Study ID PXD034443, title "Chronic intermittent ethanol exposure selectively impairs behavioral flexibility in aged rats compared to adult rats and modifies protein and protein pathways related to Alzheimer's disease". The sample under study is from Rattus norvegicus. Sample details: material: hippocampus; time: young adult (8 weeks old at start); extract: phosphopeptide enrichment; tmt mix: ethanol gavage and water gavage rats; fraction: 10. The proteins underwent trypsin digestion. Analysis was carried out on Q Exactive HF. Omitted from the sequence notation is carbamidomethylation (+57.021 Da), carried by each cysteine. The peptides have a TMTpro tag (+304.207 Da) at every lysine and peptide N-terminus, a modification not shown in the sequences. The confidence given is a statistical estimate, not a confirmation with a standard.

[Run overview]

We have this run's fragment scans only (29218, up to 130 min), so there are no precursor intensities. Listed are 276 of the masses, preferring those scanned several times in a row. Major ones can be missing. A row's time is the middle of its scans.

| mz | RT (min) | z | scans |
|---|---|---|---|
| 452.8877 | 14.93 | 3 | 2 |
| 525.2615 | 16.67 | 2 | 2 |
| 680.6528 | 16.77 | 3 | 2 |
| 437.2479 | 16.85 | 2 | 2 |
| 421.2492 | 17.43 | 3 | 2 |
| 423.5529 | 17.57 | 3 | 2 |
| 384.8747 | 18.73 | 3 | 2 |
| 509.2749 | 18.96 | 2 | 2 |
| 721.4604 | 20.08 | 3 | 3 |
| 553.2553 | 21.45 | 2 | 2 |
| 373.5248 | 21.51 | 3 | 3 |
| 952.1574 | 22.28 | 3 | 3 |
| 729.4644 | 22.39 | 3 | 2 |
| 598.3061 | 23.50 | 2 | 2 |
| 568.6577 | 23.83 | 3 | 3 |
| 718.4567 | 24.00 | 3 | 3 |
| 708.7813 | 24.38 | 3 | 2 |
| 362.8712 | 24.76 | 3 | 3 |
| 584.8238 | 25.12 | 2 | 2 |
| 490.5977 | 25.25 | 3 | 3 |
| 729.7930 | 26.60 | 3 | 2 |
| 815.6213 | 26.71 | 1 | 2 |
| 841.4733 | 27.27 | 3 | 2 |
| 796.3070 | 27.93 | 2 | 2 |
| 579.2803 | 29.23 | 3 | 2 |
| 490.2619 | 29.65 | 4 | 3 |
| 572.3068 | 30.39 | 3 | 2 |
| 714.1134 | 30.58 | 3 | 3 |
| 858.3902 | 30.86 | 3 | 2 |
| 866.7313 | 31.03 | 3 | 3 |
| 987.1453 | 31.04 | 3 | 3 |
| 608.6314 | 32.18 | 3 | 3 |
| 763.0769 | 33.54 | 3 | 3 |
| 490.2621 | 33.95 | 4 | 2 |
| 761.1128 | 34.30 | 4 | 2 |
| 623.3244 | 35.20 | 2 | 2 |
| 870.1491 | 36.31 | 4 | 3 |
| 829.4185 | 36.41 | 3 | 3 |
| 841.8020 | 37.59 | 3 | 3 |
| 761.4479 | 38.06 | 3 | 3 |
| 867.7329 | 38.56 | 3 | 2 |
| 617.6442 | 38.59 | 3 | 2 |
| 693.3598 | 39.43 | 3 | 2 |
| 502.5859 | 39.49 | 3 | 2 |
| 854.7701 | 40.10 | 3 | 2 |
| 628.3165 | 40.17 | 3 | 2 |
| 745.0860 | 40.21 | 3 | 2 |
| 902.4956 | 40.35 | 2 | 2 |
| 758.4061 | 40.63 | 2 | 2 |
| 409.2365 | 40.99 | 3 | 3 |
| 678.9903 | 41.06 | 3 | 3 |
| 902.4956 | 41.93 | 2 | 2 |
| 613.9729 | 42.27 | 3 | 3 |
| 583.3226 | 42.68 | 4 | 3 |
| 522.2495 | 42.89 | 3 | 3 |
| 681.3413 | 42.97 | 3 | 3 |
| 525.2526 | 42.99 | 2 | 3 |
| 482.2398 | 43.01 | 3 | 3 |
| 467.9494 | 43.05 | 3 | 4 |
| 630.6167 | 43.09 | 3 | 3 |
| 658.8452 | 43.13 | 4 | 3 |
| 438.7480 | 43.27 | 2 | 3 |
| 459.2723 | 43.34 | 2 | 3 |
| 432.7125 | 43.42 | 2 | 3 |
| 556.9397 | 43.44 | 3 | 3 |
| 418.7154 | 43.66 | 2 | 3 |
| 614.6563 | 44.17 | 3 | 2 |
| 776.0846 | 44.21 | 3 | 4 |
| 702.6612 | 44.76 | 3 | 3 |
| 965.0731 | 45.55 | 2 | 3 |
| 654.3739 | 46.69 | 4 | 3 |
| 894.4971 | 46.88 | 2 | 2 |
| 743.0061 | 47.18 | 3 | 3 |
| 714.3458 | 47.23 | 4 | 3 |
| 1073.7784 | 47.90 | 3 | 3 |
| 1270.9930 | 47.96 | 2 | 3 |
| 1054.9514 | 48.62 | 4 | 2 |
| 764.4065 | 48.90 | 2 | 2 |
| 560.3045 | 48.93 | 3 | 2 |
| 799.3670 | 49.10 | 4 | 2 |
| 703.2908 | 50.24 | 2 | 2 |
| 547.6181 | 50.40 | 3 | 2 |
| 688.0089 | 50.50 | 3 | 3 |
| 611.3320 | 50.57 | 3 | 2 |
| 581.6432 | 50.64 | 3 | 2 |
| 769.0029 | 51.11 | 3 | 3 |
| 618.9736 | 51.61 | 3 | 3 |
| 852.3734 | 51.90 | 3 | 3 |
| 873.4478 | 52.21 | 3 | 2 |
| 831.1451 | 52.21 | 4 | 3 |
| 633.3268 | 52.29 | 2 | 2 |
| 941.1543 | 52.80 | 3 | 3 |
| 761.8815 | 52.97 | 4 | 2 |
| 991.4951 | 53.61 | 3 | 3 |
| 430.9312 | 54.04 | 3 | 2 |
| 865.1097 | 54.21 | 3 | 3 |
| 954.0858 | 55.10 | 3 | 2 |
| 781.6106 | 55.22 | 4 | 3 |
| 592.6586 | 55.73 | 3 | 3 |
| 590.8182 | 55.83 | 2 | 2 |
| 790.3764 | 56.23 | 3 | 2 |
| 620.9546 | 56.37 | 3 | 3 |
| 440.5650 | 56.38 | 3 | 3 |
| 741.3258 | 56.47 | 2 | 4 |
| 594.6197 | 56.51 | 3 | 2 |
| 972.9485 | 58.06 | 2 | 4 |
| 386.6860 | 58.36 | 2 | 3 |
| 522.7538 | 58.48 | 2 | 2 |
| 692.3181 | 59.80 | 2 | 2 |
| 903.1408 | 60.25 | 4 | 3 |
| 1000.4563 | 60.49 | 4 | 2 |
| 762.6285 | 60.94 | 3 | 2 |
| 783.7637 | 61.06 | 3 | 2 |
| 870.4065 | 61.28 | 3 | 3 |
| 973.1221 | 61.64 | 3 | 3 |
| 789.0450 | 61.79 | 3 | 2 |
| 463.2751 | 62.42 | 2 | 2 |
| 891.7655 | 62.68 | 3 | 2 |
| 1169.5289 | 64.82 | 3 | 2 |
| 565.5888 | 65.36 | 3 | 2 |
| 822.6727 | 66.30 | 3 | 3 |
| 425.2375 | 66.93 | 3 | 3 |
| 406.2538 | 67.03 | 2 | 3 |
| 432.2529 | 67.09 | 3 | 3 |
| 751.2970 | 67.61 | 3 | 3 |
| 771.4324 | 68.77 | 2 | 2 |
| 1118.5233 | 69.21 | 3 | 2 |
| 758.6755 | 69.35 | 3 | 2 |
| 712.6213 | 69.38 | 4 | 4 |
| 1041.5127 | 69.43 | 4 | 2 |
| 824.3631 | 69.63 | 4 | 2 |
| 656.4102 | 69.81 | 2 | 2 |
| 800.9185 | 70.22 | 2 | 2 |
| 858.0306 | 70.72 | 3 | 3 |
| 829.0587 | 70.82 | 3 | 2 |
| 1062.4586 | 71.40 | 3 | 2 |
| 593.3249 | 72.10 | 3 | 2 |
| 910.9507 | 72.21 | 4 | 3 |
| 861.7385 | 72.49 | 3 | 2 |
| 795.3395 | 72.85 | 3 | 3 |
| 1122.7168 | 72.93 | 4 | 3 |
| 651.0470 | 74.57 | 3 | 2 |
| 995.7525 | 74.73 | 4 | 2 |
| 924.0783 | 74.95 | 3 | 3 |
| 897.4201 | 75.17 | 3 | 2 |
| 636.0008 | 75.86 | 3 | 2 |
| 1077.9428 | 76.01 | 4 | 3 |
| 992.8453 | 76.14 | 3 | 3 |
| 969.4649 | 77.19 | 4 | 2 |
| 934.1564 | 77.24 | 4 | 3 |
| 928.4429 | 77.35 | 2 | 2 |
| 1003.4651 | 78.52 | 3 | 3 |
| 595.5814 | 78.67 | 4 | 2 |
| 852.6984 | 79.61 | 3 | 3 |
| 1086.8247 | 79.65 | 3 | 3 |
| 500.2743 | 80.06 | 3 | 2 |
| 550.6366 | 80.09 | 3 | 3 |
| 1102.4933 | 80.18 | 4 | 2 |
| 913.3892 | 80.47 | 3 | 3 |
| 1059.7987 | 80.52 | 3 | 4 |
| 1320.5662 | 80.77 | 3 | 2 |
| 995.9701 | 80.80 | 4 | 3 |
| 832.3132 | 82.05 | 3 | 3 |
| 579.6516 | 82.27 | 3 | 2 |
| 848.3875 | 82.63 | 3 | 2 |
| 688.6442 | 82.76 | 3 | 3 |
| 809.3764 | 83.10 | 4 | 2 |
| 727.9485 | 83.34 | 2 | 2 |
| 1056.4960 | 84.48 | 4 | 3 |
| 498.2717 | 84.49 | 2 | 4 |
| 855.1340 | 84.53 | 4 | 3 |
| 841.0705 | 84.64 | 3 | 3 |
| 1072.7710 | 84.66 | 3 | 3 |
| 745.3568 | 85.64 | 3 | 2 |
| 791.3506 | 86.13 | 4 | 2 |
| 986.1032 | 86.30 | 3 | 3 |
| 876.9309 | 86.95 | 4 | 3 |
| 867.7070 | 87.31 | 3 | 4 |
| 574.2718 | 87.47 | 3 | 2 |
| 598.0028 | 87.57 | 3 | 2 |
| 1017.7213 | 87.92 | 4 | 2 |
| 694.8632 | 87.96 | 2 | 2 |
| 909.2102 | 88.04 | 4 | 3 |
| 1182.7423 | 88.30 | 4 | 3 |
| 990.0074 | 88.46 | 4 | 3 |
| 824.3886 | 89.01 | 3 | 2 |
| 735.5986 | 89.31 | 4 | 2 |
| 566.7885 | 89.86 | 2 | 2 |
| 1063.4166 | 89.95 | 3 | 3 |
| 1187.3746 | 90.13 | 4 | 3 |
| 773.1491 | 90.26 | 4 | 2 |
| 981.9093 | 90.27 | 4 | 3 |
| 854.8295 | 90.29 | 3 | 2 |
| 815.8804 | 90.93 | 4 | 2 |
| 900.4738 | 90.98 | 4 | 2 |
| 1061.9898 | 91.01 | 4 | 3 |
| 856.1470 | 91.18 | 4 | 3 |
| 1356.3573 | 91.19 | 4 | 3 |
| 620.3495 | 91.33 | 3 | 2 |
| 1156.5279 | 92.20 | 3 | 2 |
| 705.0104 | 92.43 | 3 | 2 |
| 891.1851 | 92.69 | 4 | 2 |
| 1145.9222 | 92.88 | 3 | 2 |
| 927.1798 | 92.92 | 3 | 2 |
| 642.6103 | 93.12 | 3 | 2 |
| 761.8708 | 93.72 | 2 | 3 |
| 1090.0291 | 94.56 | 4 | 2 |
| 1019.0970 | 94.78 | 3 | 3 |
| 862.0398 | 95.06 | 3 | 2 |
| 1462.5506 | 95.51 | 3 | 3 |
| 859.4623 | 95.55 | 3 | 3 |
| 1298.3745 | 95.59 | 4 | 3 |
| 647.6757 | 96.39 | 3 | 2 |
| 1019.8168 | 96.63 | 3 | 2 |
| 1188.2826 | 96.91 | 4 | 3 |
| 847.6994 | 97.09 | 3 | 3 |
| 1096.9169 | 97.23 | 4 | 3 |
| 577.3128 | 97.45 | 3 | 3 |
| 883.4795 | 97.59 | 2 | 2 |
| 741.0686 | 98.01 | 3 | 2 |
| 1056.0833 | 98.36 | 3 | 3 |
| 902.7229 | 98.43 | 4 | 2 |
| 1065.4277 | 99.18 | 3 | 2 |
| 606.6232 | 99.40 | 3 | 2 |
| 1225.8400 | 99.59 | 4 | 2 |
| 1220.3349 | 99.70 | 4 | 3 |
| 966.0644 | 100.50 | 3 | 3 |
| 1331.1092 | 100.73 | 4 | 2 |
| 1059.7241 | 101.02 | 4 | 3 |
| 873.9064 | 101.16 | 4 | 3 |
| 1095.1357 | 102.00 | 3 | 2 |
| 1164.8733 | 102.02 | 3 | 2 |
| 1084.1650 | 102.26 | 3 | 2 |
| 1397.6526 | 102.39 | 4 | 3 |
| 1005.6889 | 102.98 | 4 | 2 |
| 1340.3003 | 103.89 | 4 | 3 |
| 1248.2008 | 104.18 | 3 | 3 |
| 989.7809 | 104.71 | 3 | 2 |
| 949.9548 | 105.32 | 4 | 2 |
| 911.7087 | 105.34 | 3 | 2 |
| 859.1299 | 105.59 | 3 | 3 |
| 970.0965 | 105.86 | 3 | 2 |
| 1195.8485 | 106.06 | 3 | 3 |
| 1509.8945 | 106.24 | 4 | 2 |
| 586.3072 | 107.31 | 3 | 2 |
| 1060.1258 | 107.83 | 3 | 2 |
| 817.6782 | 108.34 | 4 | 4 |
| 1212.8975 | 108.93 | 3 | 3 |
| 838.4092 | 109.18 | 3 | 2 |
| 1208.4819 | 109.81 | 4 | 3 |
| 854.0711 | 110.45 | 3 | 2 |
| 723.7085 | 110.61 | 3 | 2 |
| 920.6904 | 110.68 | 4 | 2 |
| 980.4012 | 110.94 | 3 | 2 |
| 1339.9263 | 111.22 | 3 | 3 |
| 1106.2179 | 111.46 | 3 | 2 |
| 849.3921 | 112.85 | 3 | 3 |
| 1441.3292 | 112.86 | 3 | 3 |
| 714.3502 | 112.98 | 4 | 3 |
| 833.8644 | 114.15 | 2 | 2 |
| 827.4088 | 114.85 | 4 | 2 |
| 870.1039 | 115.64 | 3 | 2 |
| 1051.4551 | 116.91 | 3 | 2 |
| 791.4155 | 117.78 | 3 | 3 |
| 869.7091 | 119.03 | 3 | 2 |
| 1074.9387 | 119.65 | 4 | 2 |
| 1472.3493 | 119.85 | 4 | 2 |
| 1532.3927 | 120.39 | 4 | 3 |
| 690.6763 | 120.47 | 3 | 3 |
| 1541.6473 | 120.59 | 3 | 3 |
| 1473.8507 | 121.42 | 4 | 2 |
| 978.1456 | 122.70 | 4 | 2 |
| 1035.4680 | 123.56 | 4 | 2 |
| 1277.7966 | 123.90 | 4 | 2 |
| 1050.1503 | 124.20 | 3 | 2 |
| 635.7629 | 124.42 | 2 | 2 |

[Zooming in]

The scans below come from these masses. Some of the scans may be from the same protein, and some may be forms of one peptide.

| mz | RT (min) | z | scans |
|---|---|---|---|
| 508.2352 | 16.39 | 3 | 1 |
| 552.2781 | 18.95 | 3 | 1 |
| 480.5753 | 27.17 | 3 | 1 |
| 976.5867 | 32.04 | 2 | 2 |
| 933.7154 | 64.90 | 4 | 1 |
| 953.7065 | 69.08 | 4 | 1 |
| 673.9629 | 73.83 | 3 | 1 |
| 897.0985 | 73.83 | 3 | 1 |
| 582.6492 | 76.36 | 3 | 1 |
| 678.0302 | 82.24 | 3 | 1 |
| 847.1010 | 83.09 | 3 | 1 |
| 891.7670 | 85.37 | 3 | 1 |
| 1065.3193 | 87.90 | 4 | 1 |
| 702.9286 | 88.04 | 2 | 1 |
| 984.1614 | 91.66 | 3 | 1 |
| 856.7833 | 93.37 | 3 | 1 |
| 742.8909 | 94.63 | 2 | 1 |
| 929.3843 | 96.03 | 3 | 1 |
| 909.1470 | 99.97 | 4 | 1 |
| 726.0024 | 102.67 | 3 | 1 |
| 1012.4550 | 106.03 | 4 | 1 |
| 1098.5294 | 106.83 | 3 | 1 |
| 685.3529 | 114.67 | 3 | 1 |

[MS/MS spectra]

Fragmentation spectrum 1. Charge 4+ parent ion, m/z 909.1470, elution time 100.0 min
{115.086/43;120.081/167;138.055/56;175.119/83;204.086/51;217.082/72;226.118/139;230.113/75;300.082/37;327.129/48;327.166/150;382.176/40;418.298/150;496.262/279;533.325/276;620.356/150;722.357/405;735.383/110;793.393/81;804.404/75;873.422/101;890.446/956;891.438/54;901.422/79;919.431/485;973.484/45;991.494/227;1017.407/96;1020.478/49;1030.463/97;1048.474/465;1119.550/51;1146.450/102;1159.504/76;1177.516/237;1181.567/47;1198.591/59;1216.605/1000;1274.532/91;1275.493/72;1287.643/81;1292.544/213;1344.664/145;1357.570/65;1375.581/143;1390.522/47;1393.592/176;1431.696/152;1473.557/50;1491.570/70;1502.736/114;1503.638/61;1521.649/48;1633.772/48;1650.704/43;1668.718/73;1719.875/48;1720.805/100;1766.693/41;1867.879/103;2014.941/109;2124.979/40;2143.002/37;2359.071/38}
What each peak is: 120.081 [immonium F], 175.119 [y1], 217.082 [int(DT)], 226.118 [int(PQ)], 230.113 [int(TQ)], 327.166 [int(PQT)], 382.176 [int(FFS)], 418.298 [b1], 496.262 [y4], 533.325 [b2], 620.356 [b3], 722.357 [y6], 735.383 [b4], 793.393 [y7], 804.404 [b5-H3PO4], 873.422 [y8-NH3], 890.446 [y8], 919.431 [b6-H3PO4], 973.484 [y9-H2O], 991.494 [y9], 1017.407 [b6], 1048.474 [b7-H3PO4], 1119.550 [y10], 1146.450 [b7], 1177.516 [b8-H3PO4], 1198.591 [y11-H2O], 1216.605 [y11], 1275.493 [b8], 1287.643 [y12], 1292.544 [b9-H3PO4], 1344.664 [y13], 1390.522 [b9], 1393.592 [b10-H3PO4], 1431.696 [y14], 1473.557 [b10-H2O], 1491.570 [b10], 1502.736 [y15], 1521.649 [b11-H3PO4], 1633.772 [y16], 1668.718 [b12-H3PO4], 1720.805 [y17], 1766.693 [b12], 1867.879 [y18], 2014.941 [y19], 2124.979 [y20-H2O], 2143.002 [y20], 2359.071 [y22]
Peptide: LDSDS[Phospho]DEEDTQFFSMASGAPQTPAPEPSHR
Match confidence: confident
From: Autophagy related 2A (Atg2a, A0A8I6A310)

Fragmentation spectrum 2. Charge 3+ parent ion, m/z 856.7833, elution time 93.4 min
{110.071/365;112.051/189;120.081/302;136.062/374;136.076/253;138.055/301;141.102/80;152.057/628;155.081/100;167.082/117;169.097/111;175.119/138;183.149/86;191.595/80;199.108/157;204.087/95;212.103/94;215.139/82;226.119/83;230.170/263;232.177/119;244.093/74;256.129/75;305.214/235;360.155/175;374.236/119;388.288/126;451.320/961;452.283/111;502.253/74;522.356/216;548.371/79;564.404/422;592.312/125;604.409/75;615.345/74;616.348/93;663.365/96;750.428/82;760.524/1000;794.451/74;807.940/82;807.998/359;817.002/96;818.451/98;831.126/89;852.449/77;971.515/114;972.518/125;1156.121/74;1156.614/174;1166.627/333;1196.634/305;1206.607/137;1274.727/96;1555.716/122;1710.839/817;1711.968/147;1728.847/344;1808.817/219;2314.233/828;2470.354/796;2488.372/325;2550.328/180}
What each peak is: 120.081 [immonium F], 136.076 [immonium Y], 305.214 [whole tag], 451.320 [y1], 452.283 [b1], 564.404 [y2], 615.345 [b2], 750.428 [y11-H3PO4(2+)], 760.524 [y4], 807.940 [y12-H3PO4(2+)], 971.515 [b5], 972.518 [b5 13C], 1196.634 [b7-H3PO4], 1274.727 [y9], 1710.839 [b12-H3PO4], 1808.817 [b12]
Peptide: FYLQDRS[Phospho]PSQSDPVLK
Match confidence: probable
From: Glyoxalase domain-containing protein 4 (Glod4, Q5I0D1)

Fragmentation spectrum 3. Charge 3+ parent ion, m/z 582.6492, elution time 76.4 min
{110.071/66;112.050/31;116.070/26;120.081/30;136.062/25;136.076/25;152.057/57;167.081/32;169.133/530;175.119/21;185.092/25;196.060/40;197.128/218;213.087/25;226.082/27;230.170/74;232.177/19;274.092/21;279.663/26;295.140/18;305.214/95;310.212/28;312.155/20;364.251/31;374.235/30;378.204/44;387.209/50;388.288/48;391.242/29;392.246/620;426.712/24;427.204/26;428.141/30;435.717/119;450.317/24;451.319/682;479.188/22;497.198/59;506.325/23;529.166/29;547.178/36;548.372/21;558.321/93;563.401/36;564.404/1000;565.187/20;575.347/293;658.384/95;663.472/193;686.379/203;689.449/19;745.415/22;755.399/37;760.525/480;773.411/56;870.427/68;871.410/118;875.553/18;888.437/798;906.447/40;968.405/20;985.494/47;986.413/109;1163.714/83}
Compared with scan 2, the neutral mass is about 822.40 Da lighter. Recurring here: that scan's y1, y2 and y4. Shifted by that mass: that scan's b12 to 986.413 (b6 here).
What each peak is: 169.133 [int(PV-CO)], 185.092 [int(DP-CO)], 197.128 [int(PV)], 213.087 [int(DP)], 305.214 [whole tag], 310.212 [int(PVL)], 312.155 [int(DPV)], 364.251 [a1], 392.246 [b1], 451.319 [y1], 558.321 [b3-H3PO4], 564.404 [y2], 663.472 [y3], 686.379 [b4-H3PO4], 760.525 [y4], 773.411 [b5-H3PO4], 875.553 [y5], 888.437 [b6-H3PO4], 968.405 [b6-H2O], 985.494 [b7-H3PO4], 986.413 [b6]
Peptide: SPS[Phospho]QSDPVLK
Match confidence: probable
From: Glyoxalase domain-containing protein 4 (Glod4, Q5I0D1)

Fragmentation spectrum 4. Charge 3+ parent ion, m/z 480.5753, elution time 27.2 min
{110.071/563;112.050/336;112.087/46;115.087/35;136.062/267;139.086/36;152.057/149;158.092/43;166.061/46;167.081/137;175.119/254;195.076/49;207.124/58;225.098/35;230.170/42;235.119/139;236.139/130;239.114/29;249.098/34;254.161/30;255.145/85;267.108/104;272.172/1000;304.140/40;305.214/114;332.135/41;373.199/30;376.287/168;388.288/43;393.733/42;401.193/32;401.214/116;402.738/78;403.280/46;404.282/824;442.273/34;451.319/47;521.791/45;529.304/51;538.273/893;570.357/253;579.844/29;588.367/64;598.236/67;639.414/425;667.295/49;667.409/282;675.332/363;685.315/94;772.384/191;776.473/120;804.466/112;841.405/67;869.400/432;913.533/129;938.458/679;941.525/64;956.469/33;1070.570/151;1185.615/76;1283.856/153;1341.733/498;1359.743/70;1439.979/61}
What each peak is: 110.071 [immonium H], 112.087 [immonium R-NH3], 158.092 [y1-NH3], 175.119 [y1], 207.124 [int(PH-CO)], 235.119 [int(PH)], 239.114 [int(HE-CO)], 249.098 [int(HE-H2O)], 254.161 [y2-H2O], 255.145 [y2-NH3], 267.108 [int(HE)], 272.172 [y2], 305.214 [whole tag], 376.287 [a1], 401.214 [y3], 402.738 [b5-H3PO4(2+)], 404.282 [b1], 538.273 [y4], 570.357 [b3-H3PO4], 667.409 [b4-H3PO4], 675.332 [y5], 772.384 [y6], 804.466 [b5-H3PO4], 841.405 [y7-H3PO4], 938.458 [y8-H3PO4], 941.525 [b6-H3PO4], 1070.570 [b7-H3PO4]
Peptide: VPS[Phospho]PHHEPR
Match confidence: confident
From: Inactive rhomboid protein 1 (Rhbdf1, Q499S9)

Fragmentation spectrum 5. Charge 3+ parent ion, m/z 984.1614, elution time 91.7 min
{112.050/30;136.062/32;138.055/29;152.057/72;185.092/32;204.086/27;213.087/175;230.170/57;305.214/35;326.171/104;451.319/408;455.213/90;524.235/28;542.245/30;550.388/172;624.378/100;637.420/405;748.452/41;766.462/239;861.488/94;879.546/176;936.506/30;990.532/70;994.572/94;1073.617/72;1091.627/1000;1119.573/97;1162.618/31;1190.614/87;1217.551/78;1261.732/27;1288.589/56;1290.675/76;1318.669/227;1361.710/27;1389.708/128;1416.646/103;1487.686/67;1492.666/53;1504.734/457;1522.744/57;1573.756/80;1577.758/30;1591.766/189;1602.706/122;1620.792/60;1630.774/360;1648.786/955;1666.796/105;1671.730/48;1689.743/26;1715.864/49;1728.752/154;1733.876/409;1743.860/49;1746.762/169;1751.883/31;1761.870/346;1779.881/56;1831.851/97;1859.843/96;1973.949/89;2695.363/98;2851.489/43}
What each peak is: 185.092 [int(PD-CO)], 213.087 [int(PD)], 305.214 [whole tag], 326.171 [int(IPD)], 451.319 [y1], 455.213 [int(PDLE)], 542.245 [int(PDLES)], 550.388 [y2], 624.378 [b2], 637.420 [y3], 748.452 [y4-H2O], 766.462 [y4], 861.488 [b5-H3PO4], 879.546 [y5], 990.532 [b6-H3PO4], 994.572 [y6], 1073.617 [y7-H2O], 1091.627 [y7], 1119.573 [b7-H3PO4], 1190.614 [b8-H3PO4], 1217.551 [b7], 1261.732 [y9], 1288.589 [b8], 1318.669 [b9-H3PO4], 1389.708 [b10-H3PO4], 1416.646 [b9], 1487.686 [b10], 1504.734 [b11-H3PO4], 1591.766 [b12-H3PO4], 1602.706 [b11], 1648.786 [b13-H3PO4], 1671.730 [b12-H2O], 1689.743 [b12], 1728.752 [b13-H2O], 1746.762 [b13], 1761.870 [b14-H3PO4], 1831.851 [a14], 1859.843 [b14], 1973.949 [b16-H3PO4]
Peptide: YRPAS[Phospho]EEAQADSGIPDLESVK
Match confidence: confident
From: Rho guanine nucleotide exchange factor 12 (Arhgef12, Q5BMA6)

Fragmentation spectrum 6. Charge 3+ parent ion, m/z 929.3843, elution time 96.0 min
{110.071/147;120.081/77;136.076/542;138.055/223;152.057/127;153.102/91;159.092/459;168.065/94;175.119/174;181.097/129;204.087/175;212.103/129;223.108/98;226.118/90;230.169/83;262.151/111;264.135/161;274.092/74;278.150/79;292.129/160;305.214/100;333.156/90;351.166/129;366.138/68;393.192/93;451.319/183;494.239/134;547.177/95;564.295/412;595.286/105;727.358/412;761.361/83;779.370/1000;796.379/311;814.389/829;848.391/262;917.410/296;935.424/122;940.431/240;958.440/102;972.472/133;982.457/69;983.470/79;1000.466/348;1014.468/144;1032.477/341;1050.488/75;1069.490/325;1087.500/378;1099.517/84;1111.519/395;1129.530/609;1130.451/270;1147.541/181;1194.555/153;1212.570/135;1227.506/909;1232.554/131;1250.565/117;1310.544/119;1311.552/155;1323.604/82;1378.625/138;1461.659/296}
What each peak is: 136.076 [immonium Y], 159.092 [immonium W], 175.119 [y1], 262.151 [y2], 264.135 [int(YQ-CO)], 292.129 [int(YQ)], 305.214 [whole tag], 393.192 [y3], 494.239 [y4], 564.295 [b3], 595.286 [y5], 727.358 [b4], 761.361 [y7-H2O], 779.370 [y7], 796.379 [b5-H2O], 814.389 [b5], 848.391 [y8-H3PO4], 935.424 [y9-H3PO4], 972.472 [a6], 982.457 [b6-H2O], 1000.466 [b6], 1032.477 [y10-H3PO4], 1069.490 [b7-H2O], 1087.500 [b7], 1129.530 [y11-H3PO4], 1130.451 [y10], 1227.506 [y11], 1232.554 [b8-H2O], 1250.565 [b8], 1310.544 [y12-H3PO4], 1311.552 [y12-H3PO4 13C], 1378.625 [b9], 1461.659 [b10-H3PO4]
Peptide: GSDYSWSYQT[Phospho]PPSS[Phospho]PSTTMSR
Match confidence: probable
From: MTSS I-BAR domain containing 1 (Mtss1, A0ABK0LKU5)

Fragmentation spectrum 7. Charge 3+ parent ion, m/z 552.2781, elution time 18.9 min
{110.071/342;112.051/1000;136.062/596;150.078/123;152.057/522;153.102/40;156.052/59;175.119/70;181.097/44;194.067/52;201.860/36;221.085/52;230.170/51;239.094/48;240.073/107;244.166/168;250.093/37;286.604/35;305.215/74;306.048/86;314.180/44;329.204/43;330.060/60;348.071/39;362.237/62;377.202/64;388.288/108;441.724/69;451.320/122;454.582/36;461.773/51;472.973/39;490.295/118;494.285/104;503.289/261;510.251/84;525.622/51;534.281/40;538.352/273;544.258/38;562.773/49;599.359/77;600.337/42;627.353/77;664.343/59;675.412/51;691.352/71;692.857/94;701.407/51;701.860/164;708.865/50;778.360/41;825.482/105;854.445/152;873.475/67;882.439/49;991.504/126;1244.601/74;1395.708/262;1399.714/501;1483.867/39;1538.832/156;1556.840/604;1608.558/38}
What each peak is: 110.071 [immonium H], 305.215 [whole tag], 314.180 [b3(2+)], 329.204 [y3-H2O(2+)], 362.237 [b1], 377.202 [b5-H3PO4(2+)], 441.724 [b6-H3PO4(2+)], 451.320 [y1], 490.295 [b2], 510.251 [b7-H3PO4(2+)], 534.281 [y7-H3PO4(2+)], 538.352 [y2], 599.359 [a3], 627.353 [b3], 675.412 [y3], 873.475 [y5-H3PO4], 882.439 [b6-H3PO4]
Peptide: GQHGS[Phospho]EHSK
Match confidence: confident
From: ALF transcription elongation factor 4 (Aff4, A0A8I6GGV9)

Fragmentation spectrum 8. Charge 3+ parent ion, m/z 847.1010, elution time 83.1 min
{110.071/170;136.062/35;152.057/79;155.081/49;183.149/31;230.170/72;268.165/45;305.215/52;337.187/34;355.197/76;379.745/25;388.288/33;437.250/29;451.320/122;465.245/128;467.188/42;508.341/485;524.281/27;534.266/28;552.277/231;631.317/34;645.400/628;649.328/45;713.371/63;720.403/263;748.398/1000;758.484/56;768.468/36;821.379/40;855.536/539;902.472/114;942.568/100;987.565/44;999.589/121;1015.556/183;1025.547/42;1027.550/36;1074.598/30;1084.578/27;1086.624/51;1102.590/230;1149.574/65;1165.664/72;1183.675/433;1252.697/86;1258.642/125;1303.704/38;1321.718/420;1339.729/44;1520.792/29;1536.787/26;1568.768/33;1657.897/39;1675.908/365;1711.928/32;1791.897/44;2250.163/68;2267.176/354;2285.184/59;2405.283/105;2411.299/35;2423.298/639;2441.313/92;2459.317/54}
What each peak is: 110.071 [immonium H], 155.081 [int(PG)], 268.165 [int(PGL)], 305.215 [whole tag], 355.197 [int(PGLS)], 379.745 [y4(2+)], 437.250 [a1], 451.320 [y1], 465.245 [b1], 508.341 [y2], 524.281 [a2], 534.266 [b2-H2O], 552.277 [b2], 631.317 [b3-H2O], 645.400 [y3], 649.328 [b3], 720.403 [a4], 748.398 [b4], 758.484 [y4], 855.536 [y5], 902.472 [b6], 942.568 [y6], 987.565 [a7], 999.589 [y7], 1015.556 [b7], 1074.598 [a8], 1084.578 [b8-H2O], 1086.624 [y8], 1102.590 [b8], 1165.664 [y9-H2O], 1183.675 [y9], 1252.697 [y10-H3PO4], 1258.642 [b10-H3PO4], 1339.729 [y11-H3PO4], 1791.897 [y15]
Peptide: CSPVPGLSSS[Phospho]PSGSPLHGK
Match confidence: probable
From: BCAS3 microtubule associated cell migration factor (Bcas3, A0A8I6A420)

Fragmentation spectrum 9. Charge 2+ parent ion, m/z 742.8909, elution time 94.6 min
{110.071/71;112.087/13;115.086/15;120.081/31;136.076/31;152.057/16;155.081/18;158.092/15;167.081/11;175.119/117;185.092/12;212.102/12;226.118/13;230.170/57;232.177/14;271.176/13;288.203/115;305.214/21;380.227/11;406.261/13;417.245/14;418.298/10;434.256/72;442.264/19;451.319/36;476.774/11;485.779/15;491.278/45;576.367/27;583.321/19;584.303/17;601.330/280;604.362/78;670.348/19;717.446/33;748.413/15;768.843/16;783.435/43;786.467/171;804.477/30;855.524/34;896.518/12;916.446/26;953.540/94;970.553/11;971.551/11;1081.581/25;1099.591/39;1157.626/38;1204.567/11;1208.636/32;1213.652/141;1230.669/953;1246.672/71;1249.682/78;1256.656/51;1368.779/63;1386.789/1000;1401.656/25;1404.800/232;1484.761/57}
What each peak is: 112.087 [immonium R-NH3], 158.092 [y1-NH3], 175.119 [y1], 271.176 [y2-NH3], 288.203 [y2], 305.214 [whole tag], 406.261 [a1], 417.245 [y3], 434.256 [b1], 491.278 [b2], 576.367 [a3], 583.321 [y5-H2O], 584.303 [y5-NH3], 601.330 [y5], 604.362 [b3], 670.348 [y6-H3PO4], 717.446 [b4], 783.435 [y7-H3PO4], 786.467 [b5-H3PO4], 896.518 [y8-H3PO4], 953.540 [y9-H3PO4], 970.553 [b7-H3PO4], 971.551 [b7-H3PO4 13C], 1099.591 [b8-H3PO4], 1484.761 [precursor]
Peptide: EGILS[Phospho]PSELR
Match confidence: confident
From: Rho guanine nucleotide exchange factor 12 (Arhgef12, Q5BMA6)

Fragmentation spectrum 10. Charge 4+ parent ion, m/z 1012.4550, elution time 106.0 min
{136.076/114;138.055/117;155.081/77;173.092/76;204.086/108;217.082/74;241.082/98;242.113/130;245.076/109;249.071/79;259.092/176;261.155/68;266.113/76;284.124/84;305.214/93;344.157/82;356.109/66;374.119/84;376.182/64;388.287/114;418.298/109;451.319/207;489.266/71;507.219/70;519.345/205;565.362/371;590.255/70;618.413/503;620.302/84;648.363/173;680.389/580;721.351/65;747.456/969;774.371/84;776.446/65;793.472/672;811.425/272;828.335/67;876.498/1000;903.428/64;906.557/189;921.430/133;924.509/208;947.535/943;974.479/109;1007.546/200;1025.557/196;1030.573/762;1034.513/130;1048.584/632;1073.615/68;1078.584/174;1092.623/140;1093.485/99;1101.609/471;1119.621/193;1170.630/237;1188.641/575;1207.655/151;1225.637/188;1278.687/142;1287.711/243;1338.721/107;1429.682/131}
What each peak is: 155.081 [int(AT-H2O)], 173.092 [int(AT)], 217.082 [int(SE)], 241.082 [int(EE-H2O)], 245.076 [int(DE)], 249.071 [y2], 259.092 [int(EE)], 305.214 [whole tag], 356.109 [int(DEE-H2O)], 374.119 [int(DEE)], 418.298 [b1], 519.345 [b2], 618.413 [b3], 747.456 [b4], 876.498 [b5], 947.535 [b6], 1030.573 [b7-H2O], 1048.584 [b7], 1101.609 [b8-H2O], 1119.621 [b8], 1188.641 [b9-H3PO4], 1287.711 [b10-H3PO4]
Peptide: LTVEEATAS[Phospho]VSEGGGLQGISM[Oxidation]KDSDEEDEEDD
Match confidence: unlikely
Close rivals: LTVEEATASVSEGGGLQGISM[Oxidation]KDS[Phospho]DEEDEEDD (unlikely); LTVEEATASVSEGGGLQGIS[Phospho]M[Oxidation]KDSDEEDEEDD (unlikely); LTVEEATASVS[Phospho]EGGGLQGISM[Oxidation]KDSDEEDEEDD (unlikely)
From: a variant or close relative of Calcium-dependent secretion activator 1 (Cadps, Q62717)

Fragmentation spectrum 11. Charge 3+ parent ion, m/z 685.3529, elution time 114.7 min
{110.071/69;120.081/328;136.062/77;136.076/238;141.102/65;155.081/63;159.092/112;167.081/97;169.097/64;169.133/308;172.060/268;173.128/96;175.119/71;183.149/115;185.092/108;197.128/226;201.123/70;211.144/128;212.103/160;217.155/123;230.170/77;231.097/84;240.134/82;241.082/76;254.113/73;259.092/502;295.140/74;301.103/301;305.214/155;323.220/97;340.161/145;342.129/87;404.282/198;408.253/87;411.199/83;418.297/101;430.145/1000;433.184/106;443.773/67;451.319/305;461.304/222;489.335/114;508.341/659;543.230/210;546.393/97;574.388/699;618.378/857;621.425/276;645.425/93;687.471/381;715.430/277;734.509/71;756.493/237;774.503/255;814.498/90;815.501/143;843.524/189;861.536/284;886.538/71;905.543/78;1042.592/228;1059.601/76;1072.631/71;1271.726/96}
What each peak is: 212.103 [int(PGG)], 217.155 [y2], 305.214 [whole tag], 340.161 [int(PNQ)], 404.282 [b1], 411.199 [int(PNQA)], 461.304 [b2], 546.393 [a3], 574.388 [b3], 687.471 [b4], 756.493 [b5-H2O], 774.503 [b5], 843.524 [b6-H2O], 861.536 [b6], 1072.631 [b8], 1271.726 [b10]
Peptide: VGLLSSPNQASS[Phospho]PGGTVV
Match confidence: likely
Close rivals: VGLLSSPNQAS[Phospho]SPGGTVV (unlikely)
From: Wdr20a protein (Wdr20a, Q5BJW6)

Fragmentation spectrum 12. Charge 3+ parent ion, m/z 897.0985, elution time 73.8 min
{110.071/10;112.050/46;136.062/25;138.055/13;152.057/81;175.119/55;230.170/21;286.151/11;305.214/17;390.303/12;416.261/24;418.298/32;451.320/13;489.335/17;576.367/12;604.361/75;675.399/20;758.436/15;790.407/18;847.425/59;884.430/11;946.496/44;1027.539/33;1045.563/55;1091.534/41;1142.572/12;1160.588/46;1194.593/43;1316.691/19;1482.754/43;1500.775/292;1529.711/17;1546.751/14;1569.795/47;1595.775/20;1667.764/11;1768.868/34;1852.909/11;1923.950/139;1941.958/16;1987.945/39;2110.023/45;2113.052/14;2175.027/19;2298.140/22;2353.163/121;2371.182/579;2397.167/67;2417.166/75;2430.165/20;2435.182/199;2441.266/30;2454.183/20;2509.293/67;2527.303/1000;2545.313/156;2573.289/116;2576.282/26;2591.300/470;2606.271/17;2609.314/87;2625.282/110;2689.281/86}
What each peak is: 175.119 [y1], 286.151 [y2-NH3], 305.214 [whole tag], 390.303 [a1], 416.261 [y3], 418.298 [b1], 489.335 [b2], 576.367 [a3], 604.361 [b3], 675.399 [b4], 758.436 [b5-CH4SO], 790.407 [y7], 847.425 [y8], 946.496 [y9], 1045.563 [y10], 1091.534 [b8-H3PO4], 1142.572 [y11-H2O], 1160.588 [y11], 1316.691 [y12], 1482.754 [y14-H2O], 1500.775 [y14], 1546.751 [b12-H3PO4], 1569.795 [y15-H3PO4], 1667.764 [y15], 1987.945 [y19-H3PO4], 2689.281 [precursor]
Peptide: LADAM[Oxidation]AES[Phospho]PSRDVVGSGTELQR
Match confidence: confident
From: BCAS3 microtubule associated cell migration factor (Bcas3, A0A8I6A420)

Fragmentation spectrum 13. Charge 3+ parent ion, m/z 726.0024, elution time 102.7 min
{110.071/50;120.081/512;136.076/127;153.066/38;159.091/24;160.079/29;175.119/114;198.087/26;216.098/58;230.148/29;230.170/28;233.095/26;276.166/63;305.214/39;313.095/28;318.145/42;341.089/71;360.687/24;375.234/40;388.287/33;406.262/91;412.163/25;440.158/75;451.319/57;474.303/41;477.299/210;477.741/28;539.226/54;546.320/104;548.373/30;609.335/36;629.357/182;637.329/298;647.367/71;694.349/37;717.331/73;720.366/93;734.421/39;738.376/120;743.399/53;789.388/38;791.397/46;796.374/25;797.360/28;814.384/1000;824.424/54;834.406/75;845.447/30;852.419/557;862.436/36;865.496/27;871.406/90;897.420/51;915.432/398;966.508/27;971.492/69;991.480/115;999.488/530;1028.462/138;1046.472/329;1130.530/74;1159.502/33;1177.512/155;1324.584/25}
What each peak is: 120.081 [immonium F], 136.076 [immonium Y], 175.119 [y1], 198.087 [int(TN-H2O)], 216.098 [int(TN)], 233.095 [int(MT)], 276.166 [y2], 305.214 [whole tag], 313.095 [int(PY[Phospho]-CO)], 341.089 [int(PY[Phospho])], 375.234 [y3], 406.262 [b1], 440.158 [int(PY[Phospho]V)], 474.303 [y4], 477.299 [b2], 539.226 [int(PY[Phospho]VV)], 609.335 [a3], 637.329 [b3], 717.331 [y5], 720.366 [b4-H2O], 738.376 [b4], 796.374 [y6-H2O], 797.360 [y6-NH3], 814.384 [y6], 824.424 [a5], 834.406 [b5-H2O], 852.419 [b5], 897.420 [y7-H2O], 915.432 [y7], 971.492 [a6], 999.488 [b6], 1028.462 [y8-H2O], 1046.472 [y8], 1130.530 [b7], 1159.502 [y9-H2O], 1177.512 [y9], 1324.584 [y10]
Peptide: TACTNFMMTPY[Phospho]VVTR
Match confidence: confident
From: Mitogen-activated protein kinase 9 (Mapk9, P49186)

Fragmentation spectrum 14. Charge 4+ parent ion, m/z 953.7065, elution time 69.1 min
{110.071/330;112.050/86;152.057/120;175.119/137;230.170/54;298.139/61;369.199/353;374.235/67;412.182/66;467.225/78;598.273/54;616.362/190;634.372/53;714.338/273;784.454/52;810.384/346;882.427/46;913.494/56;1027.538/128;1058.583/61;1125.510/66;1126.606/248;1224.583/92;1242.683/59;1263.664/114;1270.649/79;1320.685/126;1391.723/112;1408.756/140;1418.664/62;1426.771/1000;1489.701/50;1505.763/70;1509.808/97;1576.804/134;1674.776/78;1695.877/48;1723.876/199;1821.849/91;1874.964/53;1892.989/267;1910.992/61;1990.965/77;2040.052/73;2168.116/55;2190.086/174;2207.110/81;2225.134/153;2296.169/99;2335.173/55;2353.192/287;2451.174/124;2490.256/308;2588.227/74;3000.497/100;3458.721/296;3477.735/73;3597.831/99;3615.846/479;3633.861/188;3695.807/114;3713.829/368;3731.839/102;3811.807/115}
What each peak is: 110.071 [immonium H], 175.119 [y1], 298.139 [int(EPA)], 369.199 [y3], 412.182 [int(PAEN)], 616.362 [b3-H3PO4], 714.338 [b3], 784.454 [b5-H3PO4], 810.384 [y8], 882.427 [b5], 913.494 [b6-H3PO4], 1027.538 [b7-H3PO4], 1125.510 [b7], 1126.606 [b8-H3PO4], 1224.583 [b8], 1242.683 [y9], 1263.664 [b9-H3PO4], 1320.685 [b10-H3PO4], 1391.723 [b11-H3PO4], 1408.756 [y11-H2O], 1418.664 [b10], 1426.771 [y11], 1489.701 [b11], 1505.763 [b13-H3PO4], 1509.808 [y12-H3PO4], 1576.804 [b14-H3PO4], 1674.776 [b14], 1723.876 [b15-H3PO4], 1821.849 [b15], 1892.989 [y16-H3PO4], 1990.965 [y16], 2040.052 [y17-H3PO4], 2168.116 [y19-H3PO4], 2225.134 [y20-H3PO4], 2296.169 [y21-H3PO4], 2353.192 [y22-H3PO4], 2451.174 [y22], 2490.256 [y23-H3PO4], 2588.227 [y23], 3000.497 [y28-H3PO4], 3811.807 [precursor]
Peptide: S[Phospho]LEPAENVHGAGGAFPASQT[Phospho]PSKPASADGHR
Match confidence: probable
Close rivals: S[Phospho]LEPAENVHGAGGAFPASQTPS[Phospho]KPASADGHR (unlikely)
From: Proto-oncogene tyrosine-protein kinase Src (Src, Q9WUD9)

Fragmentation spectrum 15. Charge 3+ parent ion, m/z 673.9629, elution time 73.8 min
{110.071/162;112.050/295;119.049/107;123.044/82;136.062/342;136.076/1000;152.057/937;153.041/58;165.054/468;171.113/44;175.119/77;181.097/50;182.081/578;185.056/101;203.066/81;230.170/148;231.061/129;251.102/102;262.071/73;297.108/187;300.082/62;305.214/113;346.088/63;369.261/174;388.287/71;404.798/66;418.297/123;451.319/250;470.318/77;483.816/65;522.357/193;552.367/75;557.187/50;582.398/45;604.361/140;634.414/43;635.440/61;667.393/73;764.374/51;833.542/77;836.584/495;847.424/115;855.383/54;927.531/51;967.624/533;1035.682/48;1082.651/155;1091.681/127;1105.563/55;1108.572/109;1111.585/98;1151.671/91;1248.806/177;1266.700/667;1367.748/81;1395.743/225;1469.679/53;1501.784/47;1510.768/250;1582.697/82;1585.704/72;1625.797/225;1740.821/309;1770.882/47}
What each peak is: 136.076 [immonium Y], 182.081 [y1], 203.066 [int(DD-CO)], 231.061 [int(DD)], 297.108 [y2], 305.214 [whole tag], 346.088 [int(DDD)], 369.261 [b1(2+)], 836.584 [b2], 967.624 [b3], 1082.651 [b4], 1151.671 [b5-H3PO4], 1266.700 [b6-H3PO4], 1395.743 [b7-H3PO4], 1510.768 [b8-H3PO4], 1625.797 [b9-H3PO4], 1740.821 [b10-H3PO4]
Peptide: KVMDS[Phospho]DEDDDY
Match confidence: confident
From: Programmed cell death 5 (Pdcd5, A0ABK0M823)

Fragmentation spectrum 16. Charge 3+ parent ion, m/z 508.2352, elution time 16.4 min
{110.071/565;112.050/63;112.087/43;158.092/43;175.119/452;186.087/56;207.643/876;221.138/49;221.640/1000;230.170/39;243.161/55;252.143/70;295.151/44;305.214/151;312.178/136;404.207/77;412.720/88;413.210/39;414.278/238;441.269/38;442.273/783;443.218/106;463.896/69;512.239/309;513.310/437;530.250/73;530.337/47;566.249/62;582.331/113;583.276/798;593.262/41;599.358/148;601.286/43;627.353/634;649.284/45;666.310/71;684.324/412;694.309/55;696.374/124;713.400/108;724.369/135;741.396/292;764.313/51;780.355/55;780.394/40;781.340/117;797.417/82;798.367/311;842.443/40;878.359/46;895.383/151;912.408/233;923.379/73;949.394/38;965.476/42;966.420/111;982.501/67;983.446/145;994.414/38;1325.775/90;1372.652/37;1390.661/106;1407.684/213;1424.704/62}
What each peak is: 110.071 [immonium H], 112.087 [immonium R-NH3], 158.092 [y1-NH3], 175.119 [y1], 186.087 [int(AN)], 221.640 [b1(2+)], 295.151 [y2-NH3], 305.214 [whole tag], 312.178 [y2], 412.720 [b5-H2O(2+)], 413.210 [b5-NH3(2+)], 414.278 [a1], 442.273 [b1], 443.218 [y3], 512.239 [y4-H3PO4], 513.310 [b2], 583.276 [y5-H3PO4], 599.358 [a3], 627.353 [b3], 684.324 [y6-H3PO4], 713.400 [a4], 724.369 [b4-NH3], 741.396 [b4], 798.367 [y7-H3PO4], 842.443 [b5], 912.408 [y8-H3PO4], 982.501 [b7-H3PO4], 983.446 [y9-H3PO4]
Peptide: HANNTAS[Phospho]MHR
Match confidence: likely
Close rivals: HANNT[Phospho]ASMHR (unlikely)
From: Cannabinoid receptor 1 (Cnr1, P20272)

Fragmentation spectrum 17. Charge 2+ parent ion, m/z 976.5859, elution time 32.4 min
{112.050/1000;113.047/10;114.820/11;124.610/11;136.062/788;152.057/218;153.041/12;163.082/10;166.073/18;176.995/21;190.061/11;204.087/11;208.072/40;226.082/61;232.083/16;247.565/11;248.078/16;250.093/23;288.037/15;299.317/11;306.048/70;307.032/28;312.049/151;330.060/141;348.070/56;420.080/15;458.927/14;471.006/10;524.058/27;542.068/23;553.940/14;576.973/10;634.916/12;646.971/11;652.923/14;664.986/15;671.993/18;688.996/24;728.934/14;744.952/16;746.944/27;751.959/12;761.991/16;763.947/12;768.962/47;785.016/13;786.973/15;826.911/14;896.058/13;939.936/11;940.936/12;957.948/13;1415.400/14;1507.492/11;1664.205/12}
What each peak is: none
Peptide: no peptide assigned

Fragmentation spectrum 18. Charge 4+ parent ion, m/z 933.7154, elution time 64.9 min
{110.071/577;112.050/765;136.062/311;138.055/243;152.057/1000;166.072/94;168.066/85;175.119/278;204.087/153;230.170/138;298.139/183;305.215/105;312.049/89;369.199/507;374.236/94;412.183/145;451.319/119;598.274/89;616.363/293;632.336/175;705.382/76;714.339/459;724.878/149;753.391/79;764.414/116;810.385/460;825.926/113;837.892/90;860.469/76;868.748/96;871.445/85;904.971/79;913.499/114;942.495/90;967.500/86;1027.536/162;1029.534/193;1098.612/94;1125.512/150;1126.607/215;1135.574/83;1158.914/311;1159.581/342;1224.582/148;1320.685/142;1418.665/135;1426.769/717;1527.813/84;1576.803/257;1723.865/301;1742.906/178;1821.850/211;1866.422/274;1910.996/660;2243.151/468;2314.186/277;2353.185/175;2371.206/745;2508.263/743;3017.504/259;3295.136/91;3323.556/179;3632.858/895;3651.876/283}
Relative to scan 14, this peptide measures about 79.96 Da lighter. Recurring here: scan 14's b7, b8, b10, b15, y1, y3, y8 and y11. Shifted by that mass: scan 14's y16 to 1910.996, y22 to 2371.206, y23 to 2508.263.
What each peak is: 110.071 [immonium H], 175.119 [y1], 298.139 [int(EPA)], 305.215 [whole tag], 369.199 [y3], 412.183 [int(PAEN)], 616.363 [b3-H3PO4], 632.336 [b9-H3PO4(2+)], 705.382 [y11-NH3(2+)], 714.339 [b3], 724.878 [b12-H3PO4(2+)], 753.391 [b13-H3PO4(2+)], 764.414 [y12(2+)], 810.385 [y8], 837.892 [b14(2+)], 913.499 [b6-H3PO4], 1027.536 [b7-H3PO4], 1029.534 [y17(2+)], 1125.512 [b7], 1126.607 [b8-H3PO4], 1224.582 [b8], 1320.685 [b10-H3PO4], 1418.665 [b10], 1426.769 [y11], 1527.813 [y12], 1576.803 [b14-H3PO4], 1723.865 [b15-H3PO4], 1742.906 [y14], 1821.850 [b15], 1866.422 [precursor(2+)], 1910.996 [y16], 2243.151 [y20], 2314.186 [y21], 2353.185 [y22-H2O], 2371.206 [y22], 2508.263 [y23]
Peptide: S[Phospho]LEPAENVHGAGGAFPASQTPSKPASADGHR
Match confidence: confident
From: Proto-oncogene tyrosine-protein kinase Src (Src, Q9WUD9)

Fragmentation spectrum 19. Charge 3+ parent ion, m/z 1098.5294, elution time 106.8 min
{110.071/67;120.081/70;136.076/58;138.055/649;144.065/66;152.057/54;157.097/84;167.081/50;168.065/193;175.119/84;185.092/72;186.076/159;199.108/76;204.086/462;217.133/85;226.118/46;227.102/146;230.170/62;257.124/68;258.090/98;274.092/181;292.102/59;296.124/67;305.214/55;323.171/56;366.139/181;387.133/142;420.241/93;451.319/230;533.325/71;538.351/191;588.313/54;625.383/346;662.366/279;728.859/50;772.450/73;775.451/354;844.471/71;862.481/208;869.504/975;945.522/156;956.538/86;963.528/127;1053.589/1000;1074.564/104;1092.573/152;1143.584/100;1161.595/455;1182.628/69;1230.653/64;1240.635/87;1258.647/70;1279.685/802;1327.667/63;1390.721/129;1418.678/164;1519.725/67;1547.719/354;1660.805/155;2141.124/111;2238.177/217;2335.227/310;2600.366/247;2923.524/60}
What each peak is: 120.081 [immonium F], 157.097 [int(PS-CO)], 167.081 [int(PS-H2O)], 185.092 [int(PS)], 199.108 [int(PE-CO)], 226.118 [int(QP)], 227.102 [int(PE)], 257.124 [int(QQ)], 258.090 [int(PC)], 305.214 [whole tag], 387.133 [int(PCE)], 420.241 [b1], 451.319 [y1], 533.325 [b2], 538.351 [y2], 625.383 [y3], 662.366 [b3], 772.450 [y4], 775.451 [b4], 844.471 [b5-H2O], 862.481 [b5], 869.504 [y5], 945.522 [b6-H2O], 956.538 [y6], 963.528 [b6], 1053.589 [y7], 1074.564 [b7-H2O], 1092.573 [b7], 1161.595 [b8-H3PO4], 1182.628 [y8], 1258.647 [b9-H3PO4], 1279.685 [y9], 1390.721 [y10-NH3], 1418.678 [b10-H3PO4], 1547.719 [b11-H3PO4], 1660.805 [b12-H3PO4]
Peptide: DLELSTES[Phospho]PCELQQPEPSPFSSK
Match confidence: confident
From: Autophagy related 2A (Atg2a, A0A8I6A310)

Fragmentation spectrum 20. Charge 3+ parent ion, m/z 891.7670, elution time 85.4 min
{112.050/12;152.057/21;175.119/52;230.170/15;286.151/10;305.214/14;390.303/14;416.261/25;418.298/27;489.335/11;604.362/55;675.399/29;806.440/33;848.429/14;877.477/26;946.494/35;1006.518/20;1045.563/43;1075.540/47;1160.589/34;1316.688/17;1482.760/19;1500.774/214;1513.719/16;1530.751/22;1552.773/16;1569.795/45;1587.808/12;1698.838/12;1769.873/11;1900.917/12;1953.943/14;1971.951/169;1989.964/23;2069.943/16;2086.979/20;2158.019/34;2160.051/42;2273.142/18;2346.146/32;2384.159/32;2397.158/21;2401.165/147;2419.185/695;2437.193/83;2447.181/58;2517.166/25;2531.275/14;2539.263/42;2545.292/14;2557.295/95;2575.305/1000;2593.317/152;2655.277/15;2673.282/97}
Against scan 12, the neutral mass is about 15.99 Da lighter. Recurring here: that scan's b4, y1, y3, y9, y10, y11, y12 and y14.
What each peak is: 175.119 [y1], 286.151 [y2-NH3], 305.214 [whole tag], 390.303 [a1], 416.261 [y3], 418.298 [b1], 489.335 [b2], 604.362 [b3], 675.399 [b4], 806.440 [b5], 877.477 [b6], 946.494 [y9], 1006.518 [b7], 1045.563 [y10], 1075.540 [b8-H3PO4], 1160.589 [y11], 1316.688 [y12], 1482.760 [y14-H2O], 1500.774 [y14], 1530.751 [b12-H3PO4], 1569.795 [y15-H3PO4], 1698.838 [y16-H3PO4], 1769.873 [y17-H3PO4], 1900.917 [y18-H3PO4], 1971.951 [y19-H3PO4], 2069.943 [y19], 2086.979 [y20-H3PO4], 2158.019 [y21-H3PO4], 2160.051 [b19-H3PO4], 2273.142 [b20-H3PO4], 2673.282 [precursor]
Peptide: LADAMAES[Phospho]PSRDVVGSGTELQR
Match confidence: confident
From: BCAS3 microtubule associated cell migration factor (Bcas3, A0A8I6A420)

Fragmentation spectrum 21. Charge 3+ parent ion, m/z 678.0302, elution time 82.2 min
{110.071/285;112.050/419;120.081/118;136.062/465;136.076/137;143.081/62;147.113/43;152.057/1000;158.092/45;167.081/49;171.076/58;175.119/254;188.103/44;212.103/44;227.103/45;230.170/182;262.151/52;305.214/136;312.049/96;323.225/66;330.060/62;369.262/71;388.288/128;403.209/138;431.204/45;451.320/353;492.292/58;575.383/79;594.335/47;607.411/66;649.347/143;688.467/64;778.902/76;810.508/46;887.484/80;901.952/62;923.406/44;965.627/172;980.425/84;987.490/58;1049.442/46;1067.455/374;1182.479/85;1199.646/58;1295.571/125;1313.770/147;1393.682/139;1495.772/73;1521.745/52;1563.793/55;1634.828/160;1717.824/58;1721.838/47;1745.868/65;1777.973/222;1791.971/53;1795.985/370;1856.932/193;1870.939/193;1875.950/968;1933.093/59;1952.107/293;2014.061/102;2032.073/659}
What each peak is: 120.081 [immonium F], 136.076 [immonium Y], 158.092 [y1-NH3], 175.119 [y1], 262.151 [y2], 305.214 [whole tag], 369.262 [b1(2+)], 778.902 [b8(2+)], 923.406 [y7], 965.627 [b3], 980.425 [y8], 1049.442 [y9-H2O], 1067.455 [y9], 1182.479 [y10], 1295.571 [y11], 1313.770 [b7], 2032.073 [precursor]
Peptide: KLDSGGFY[Phospho]ITSR
Match confidence: confident
From: Proto-oncogene tyrosine-protein kinase Src (Src, Q9WUD9)

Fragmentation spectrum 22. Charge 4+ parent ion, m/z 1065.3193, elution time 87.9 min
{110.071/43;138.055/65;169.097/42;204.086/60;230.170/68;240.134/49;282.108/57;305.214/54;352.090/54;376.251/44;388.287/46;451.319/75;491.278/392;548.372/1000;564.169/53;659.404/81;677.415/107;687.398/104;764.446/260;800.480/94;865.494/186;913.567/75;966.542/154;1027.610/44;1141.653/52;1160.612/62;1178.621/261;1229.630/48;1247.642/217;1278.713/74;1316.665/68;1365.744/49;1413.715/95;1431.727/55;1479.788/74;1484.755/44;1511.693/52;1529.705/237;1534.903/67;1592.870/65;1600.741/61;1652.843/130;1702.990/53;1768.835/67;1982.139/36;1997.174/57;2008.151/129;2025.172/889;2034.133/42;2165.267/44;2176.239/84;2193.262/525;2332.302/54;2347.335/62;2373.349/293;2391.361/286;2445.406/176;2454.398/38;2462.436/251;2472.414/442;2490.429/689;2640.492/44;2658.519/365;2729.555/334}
What each peak is: 110.071 [immonium H], 169.097 [int(PA)], 240.134 [int(PAA)], 305.214 [whole tag], 352.090 [int(PSS[Phospho])], 376.251 [b1], 451.319 [y1], 491.278 [b2], 548.372 [y2], 564.169 [int(PSS[Phospho]PD)], 659.404 [y3-H2O], 677.415 [y3], 687.398 [b4], 764.446 [y4], 800.480 [b5], 865.494 [y5], 913.567 [b6], 966.542 [y6], 1027.610 [b7], 1141.653 [b8], 1160.612 [y8-H2O], 1178.621 [y8], 1247.642 [y9-H3PO4], 1278.713 [b9], 1365.744 [b10], 1431.727 [y11-H3PO4], 1479.788 [b11], 1511.693 [y11-H2O], 1529.705 [y11], 1592.870 [b12], 1600.741 [y12], 1768.835 [y14], 1997.174 [a13], 2008.151 [b13-NH3], 2025.172 [b13], 2165.267 [a15], 2176.239 [b15-NH3], 2193.262 [b15], 2373.349 [b17-H2O], 2391.361 [b17], 2462.436 [a18], 2472.414 [b18-H2O], 2490.429 [b18], 2640.492 [b20-H2O], 2658.519 [b20], 2729.555 [b21]
Peptide: ADPVLLNNHSNLKPAPTVPAAPSS[Phospho]PDTTSEPK
Match confidence: probable
From: Cell cycle exit and neuronal differentiation protein 1 (Cend1, Q5FVI4)

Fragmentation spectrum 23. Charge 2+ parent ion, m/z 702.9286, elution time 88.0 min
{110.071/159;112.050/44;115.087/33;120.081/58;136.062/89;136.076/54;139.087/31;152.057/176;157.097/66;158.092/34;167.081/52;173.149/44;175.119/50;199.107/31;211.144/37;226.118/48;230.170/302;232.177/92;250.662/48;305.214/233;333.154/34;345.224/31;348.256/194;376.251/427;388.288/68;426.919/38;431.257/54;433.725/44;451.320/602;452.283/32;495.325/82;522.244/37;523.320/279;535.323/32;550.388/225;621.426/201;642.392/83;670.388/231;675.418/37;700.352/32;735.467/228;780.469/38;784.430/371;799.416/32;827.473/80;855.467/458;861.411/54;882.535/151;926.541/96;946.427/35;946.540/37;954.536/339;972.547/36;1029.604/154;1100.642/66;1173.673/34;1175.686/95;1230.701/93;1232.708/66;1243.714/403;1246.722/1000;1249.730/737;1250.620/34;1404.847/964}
What each peak is: 120.081 [immonium F], 305.214 [whole tag], 333.154 [int(FNA)], 348.256 [a1], 376.251 [b1], 451.320 [y1], 495.325 [a2], 523.320 [b2], 550.388 [y2], 621.426 [y3], 642.392 [a3], 670.388 [b3], 735.467 [y4], 784.430 [b4], 827.473 [a5], 855.467 [b5], 882.535 [y5], 926.541 [a6], 954.536 [b6], 1029.604 [y6], 1404.847 [precursor]
Peptide: AFFNAVK
Match confidence: confident
From: Calcium-dependent secretion activator 1 (Cadps, Q62717)

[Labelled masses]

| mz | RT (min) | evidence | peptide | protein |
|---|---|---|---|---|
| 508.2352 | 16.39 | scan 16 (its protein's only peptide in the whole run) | HANNTAS[Phospho]MHR (site uncertain) | Cnr1 (rests on one peptide) |
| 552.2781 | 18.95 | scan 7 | GQHGS[Phospho]EHSK | Aff4 |
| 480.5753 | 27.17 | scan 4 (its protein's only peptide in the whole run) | VPS[Phospho]PHHEPR | Rhbdf1 (rests on one peptide) |
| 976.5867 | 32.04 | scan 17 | no label | - |
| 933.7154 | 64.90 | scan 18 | S[Phospho]LEPAENVHGAGGAFPASQTPSKPASADGHR | Src |
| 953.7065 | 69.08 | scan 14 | S[Phospho]LEPAENVHGAGGAFPASQT[Phospho]PSKPASADGHR (site uncertain) | Src |
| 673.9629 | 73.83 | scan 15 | KVMDS[Phospho]DEDDDY | Pdcd5 |
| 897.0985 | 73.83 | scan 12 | LADAM[Oxidation]AES[Phospho]PSRDVVGSGTELQR | Bcas3 |
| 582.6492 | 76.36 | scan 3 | SPS[Phospho]QSDPVLK | Glod4 |
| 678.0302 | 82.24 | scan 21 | KLDSGGFY[Phospho]ITSR | Src |
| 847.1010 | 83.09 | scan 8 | CSPVPGLSSS[Phospho]PSGSPLHGK | Bcas3 |
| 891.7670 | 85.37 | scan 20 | LADAMAES[Phospho]PSRDVVGSGTELQR | Bcas3 |
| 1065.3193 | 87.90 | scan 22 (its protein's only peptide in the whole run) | ADPVLLNNHSNLKPAPTVPAAPSS[Phospho]PDTTSEPK | Cend1 (rests on one peptide) |
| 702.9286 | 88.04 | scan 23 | AFFNAVK | Cadps |
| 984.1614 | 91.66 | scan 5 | YRPAS[Phospho]EEAQADSGIPDLESVK | Arhgef12 |
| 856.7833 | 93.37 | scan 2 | FYLQDRS[Phospho]PSQSDPVLK | Glod4 |
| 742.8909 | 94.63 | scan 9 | EGILS[Phospho]PSELR | Arhgef12 |
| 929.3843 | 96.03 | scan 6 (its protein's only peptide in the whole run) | GSDYSWSYQT[Phospho]PPSS[Phospho]PSTTMSR | Mtss1 (rests on one peptide) |
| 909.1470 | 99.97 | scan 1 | LDSDS[Phospho]DEEDTQFFSMASGAPQTPAPEPSHR | Atg2a |
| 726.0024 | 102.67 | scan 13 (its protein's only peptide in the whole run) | TACTNFMMTPY[Phospho]VVTR | Mapk9 (rests on one peptide) |
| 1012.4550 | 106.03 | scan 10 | LTVEEATAS[Phospho]VSEGGGLQGISM[Oxidation]KDSDEEDEEDD (site uncertain) | a variant or close relative of Cadps |
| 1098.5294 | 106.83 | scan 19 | DLELSTES[Phospho]PCELQQPEPSPFSSK | Atg2a |
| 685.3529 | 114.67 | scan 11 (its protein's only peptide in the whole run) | VGLLSSPNQASS[Phospho]PGGTVV (site uncertain) | Wdr20a (rests on one peptide) |

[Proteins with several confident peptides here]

- Scans 1 and 19: 2 peptides of Autophagy related 2A (Atg2a, A0A8I6A310). These scans cover residues 785-807 and 901-930 of its 1944 residues.
- Scans 2 and 3: 2 peptides of Glyoxalase domain-containing protein 4 (Glod4, Q5I0D1). These scans cover residues 125-140 of its 298 residues.
- Scans 5 and 9: 2 peptides of Rho guanine nucleotide exchange factor 12 (Arhgef12, Q5BMA6). These scans cover residues 820-829 and 1286-1306 of its 1546 residues.
- Scans 8, 12 and 20: 2 peptides of BCAS3 microtubule associated cell migration factor (Bcas3, A0A8I6A420). These scans cover residues 479-497 and 862-883 of its 928 residues.
- Scans 10 and 23: 2 peptides of Calcium-dependent secretion activator 1 (Cadps, Q62717) or of its close relatives.
- Scans 14, 18 and 21: 2 peptides of Proto-oncogene tyrosine-protein kinase Src (Src, Q9WUD9). These scans cover residues 17-47 and 209-220 of its 536 residues.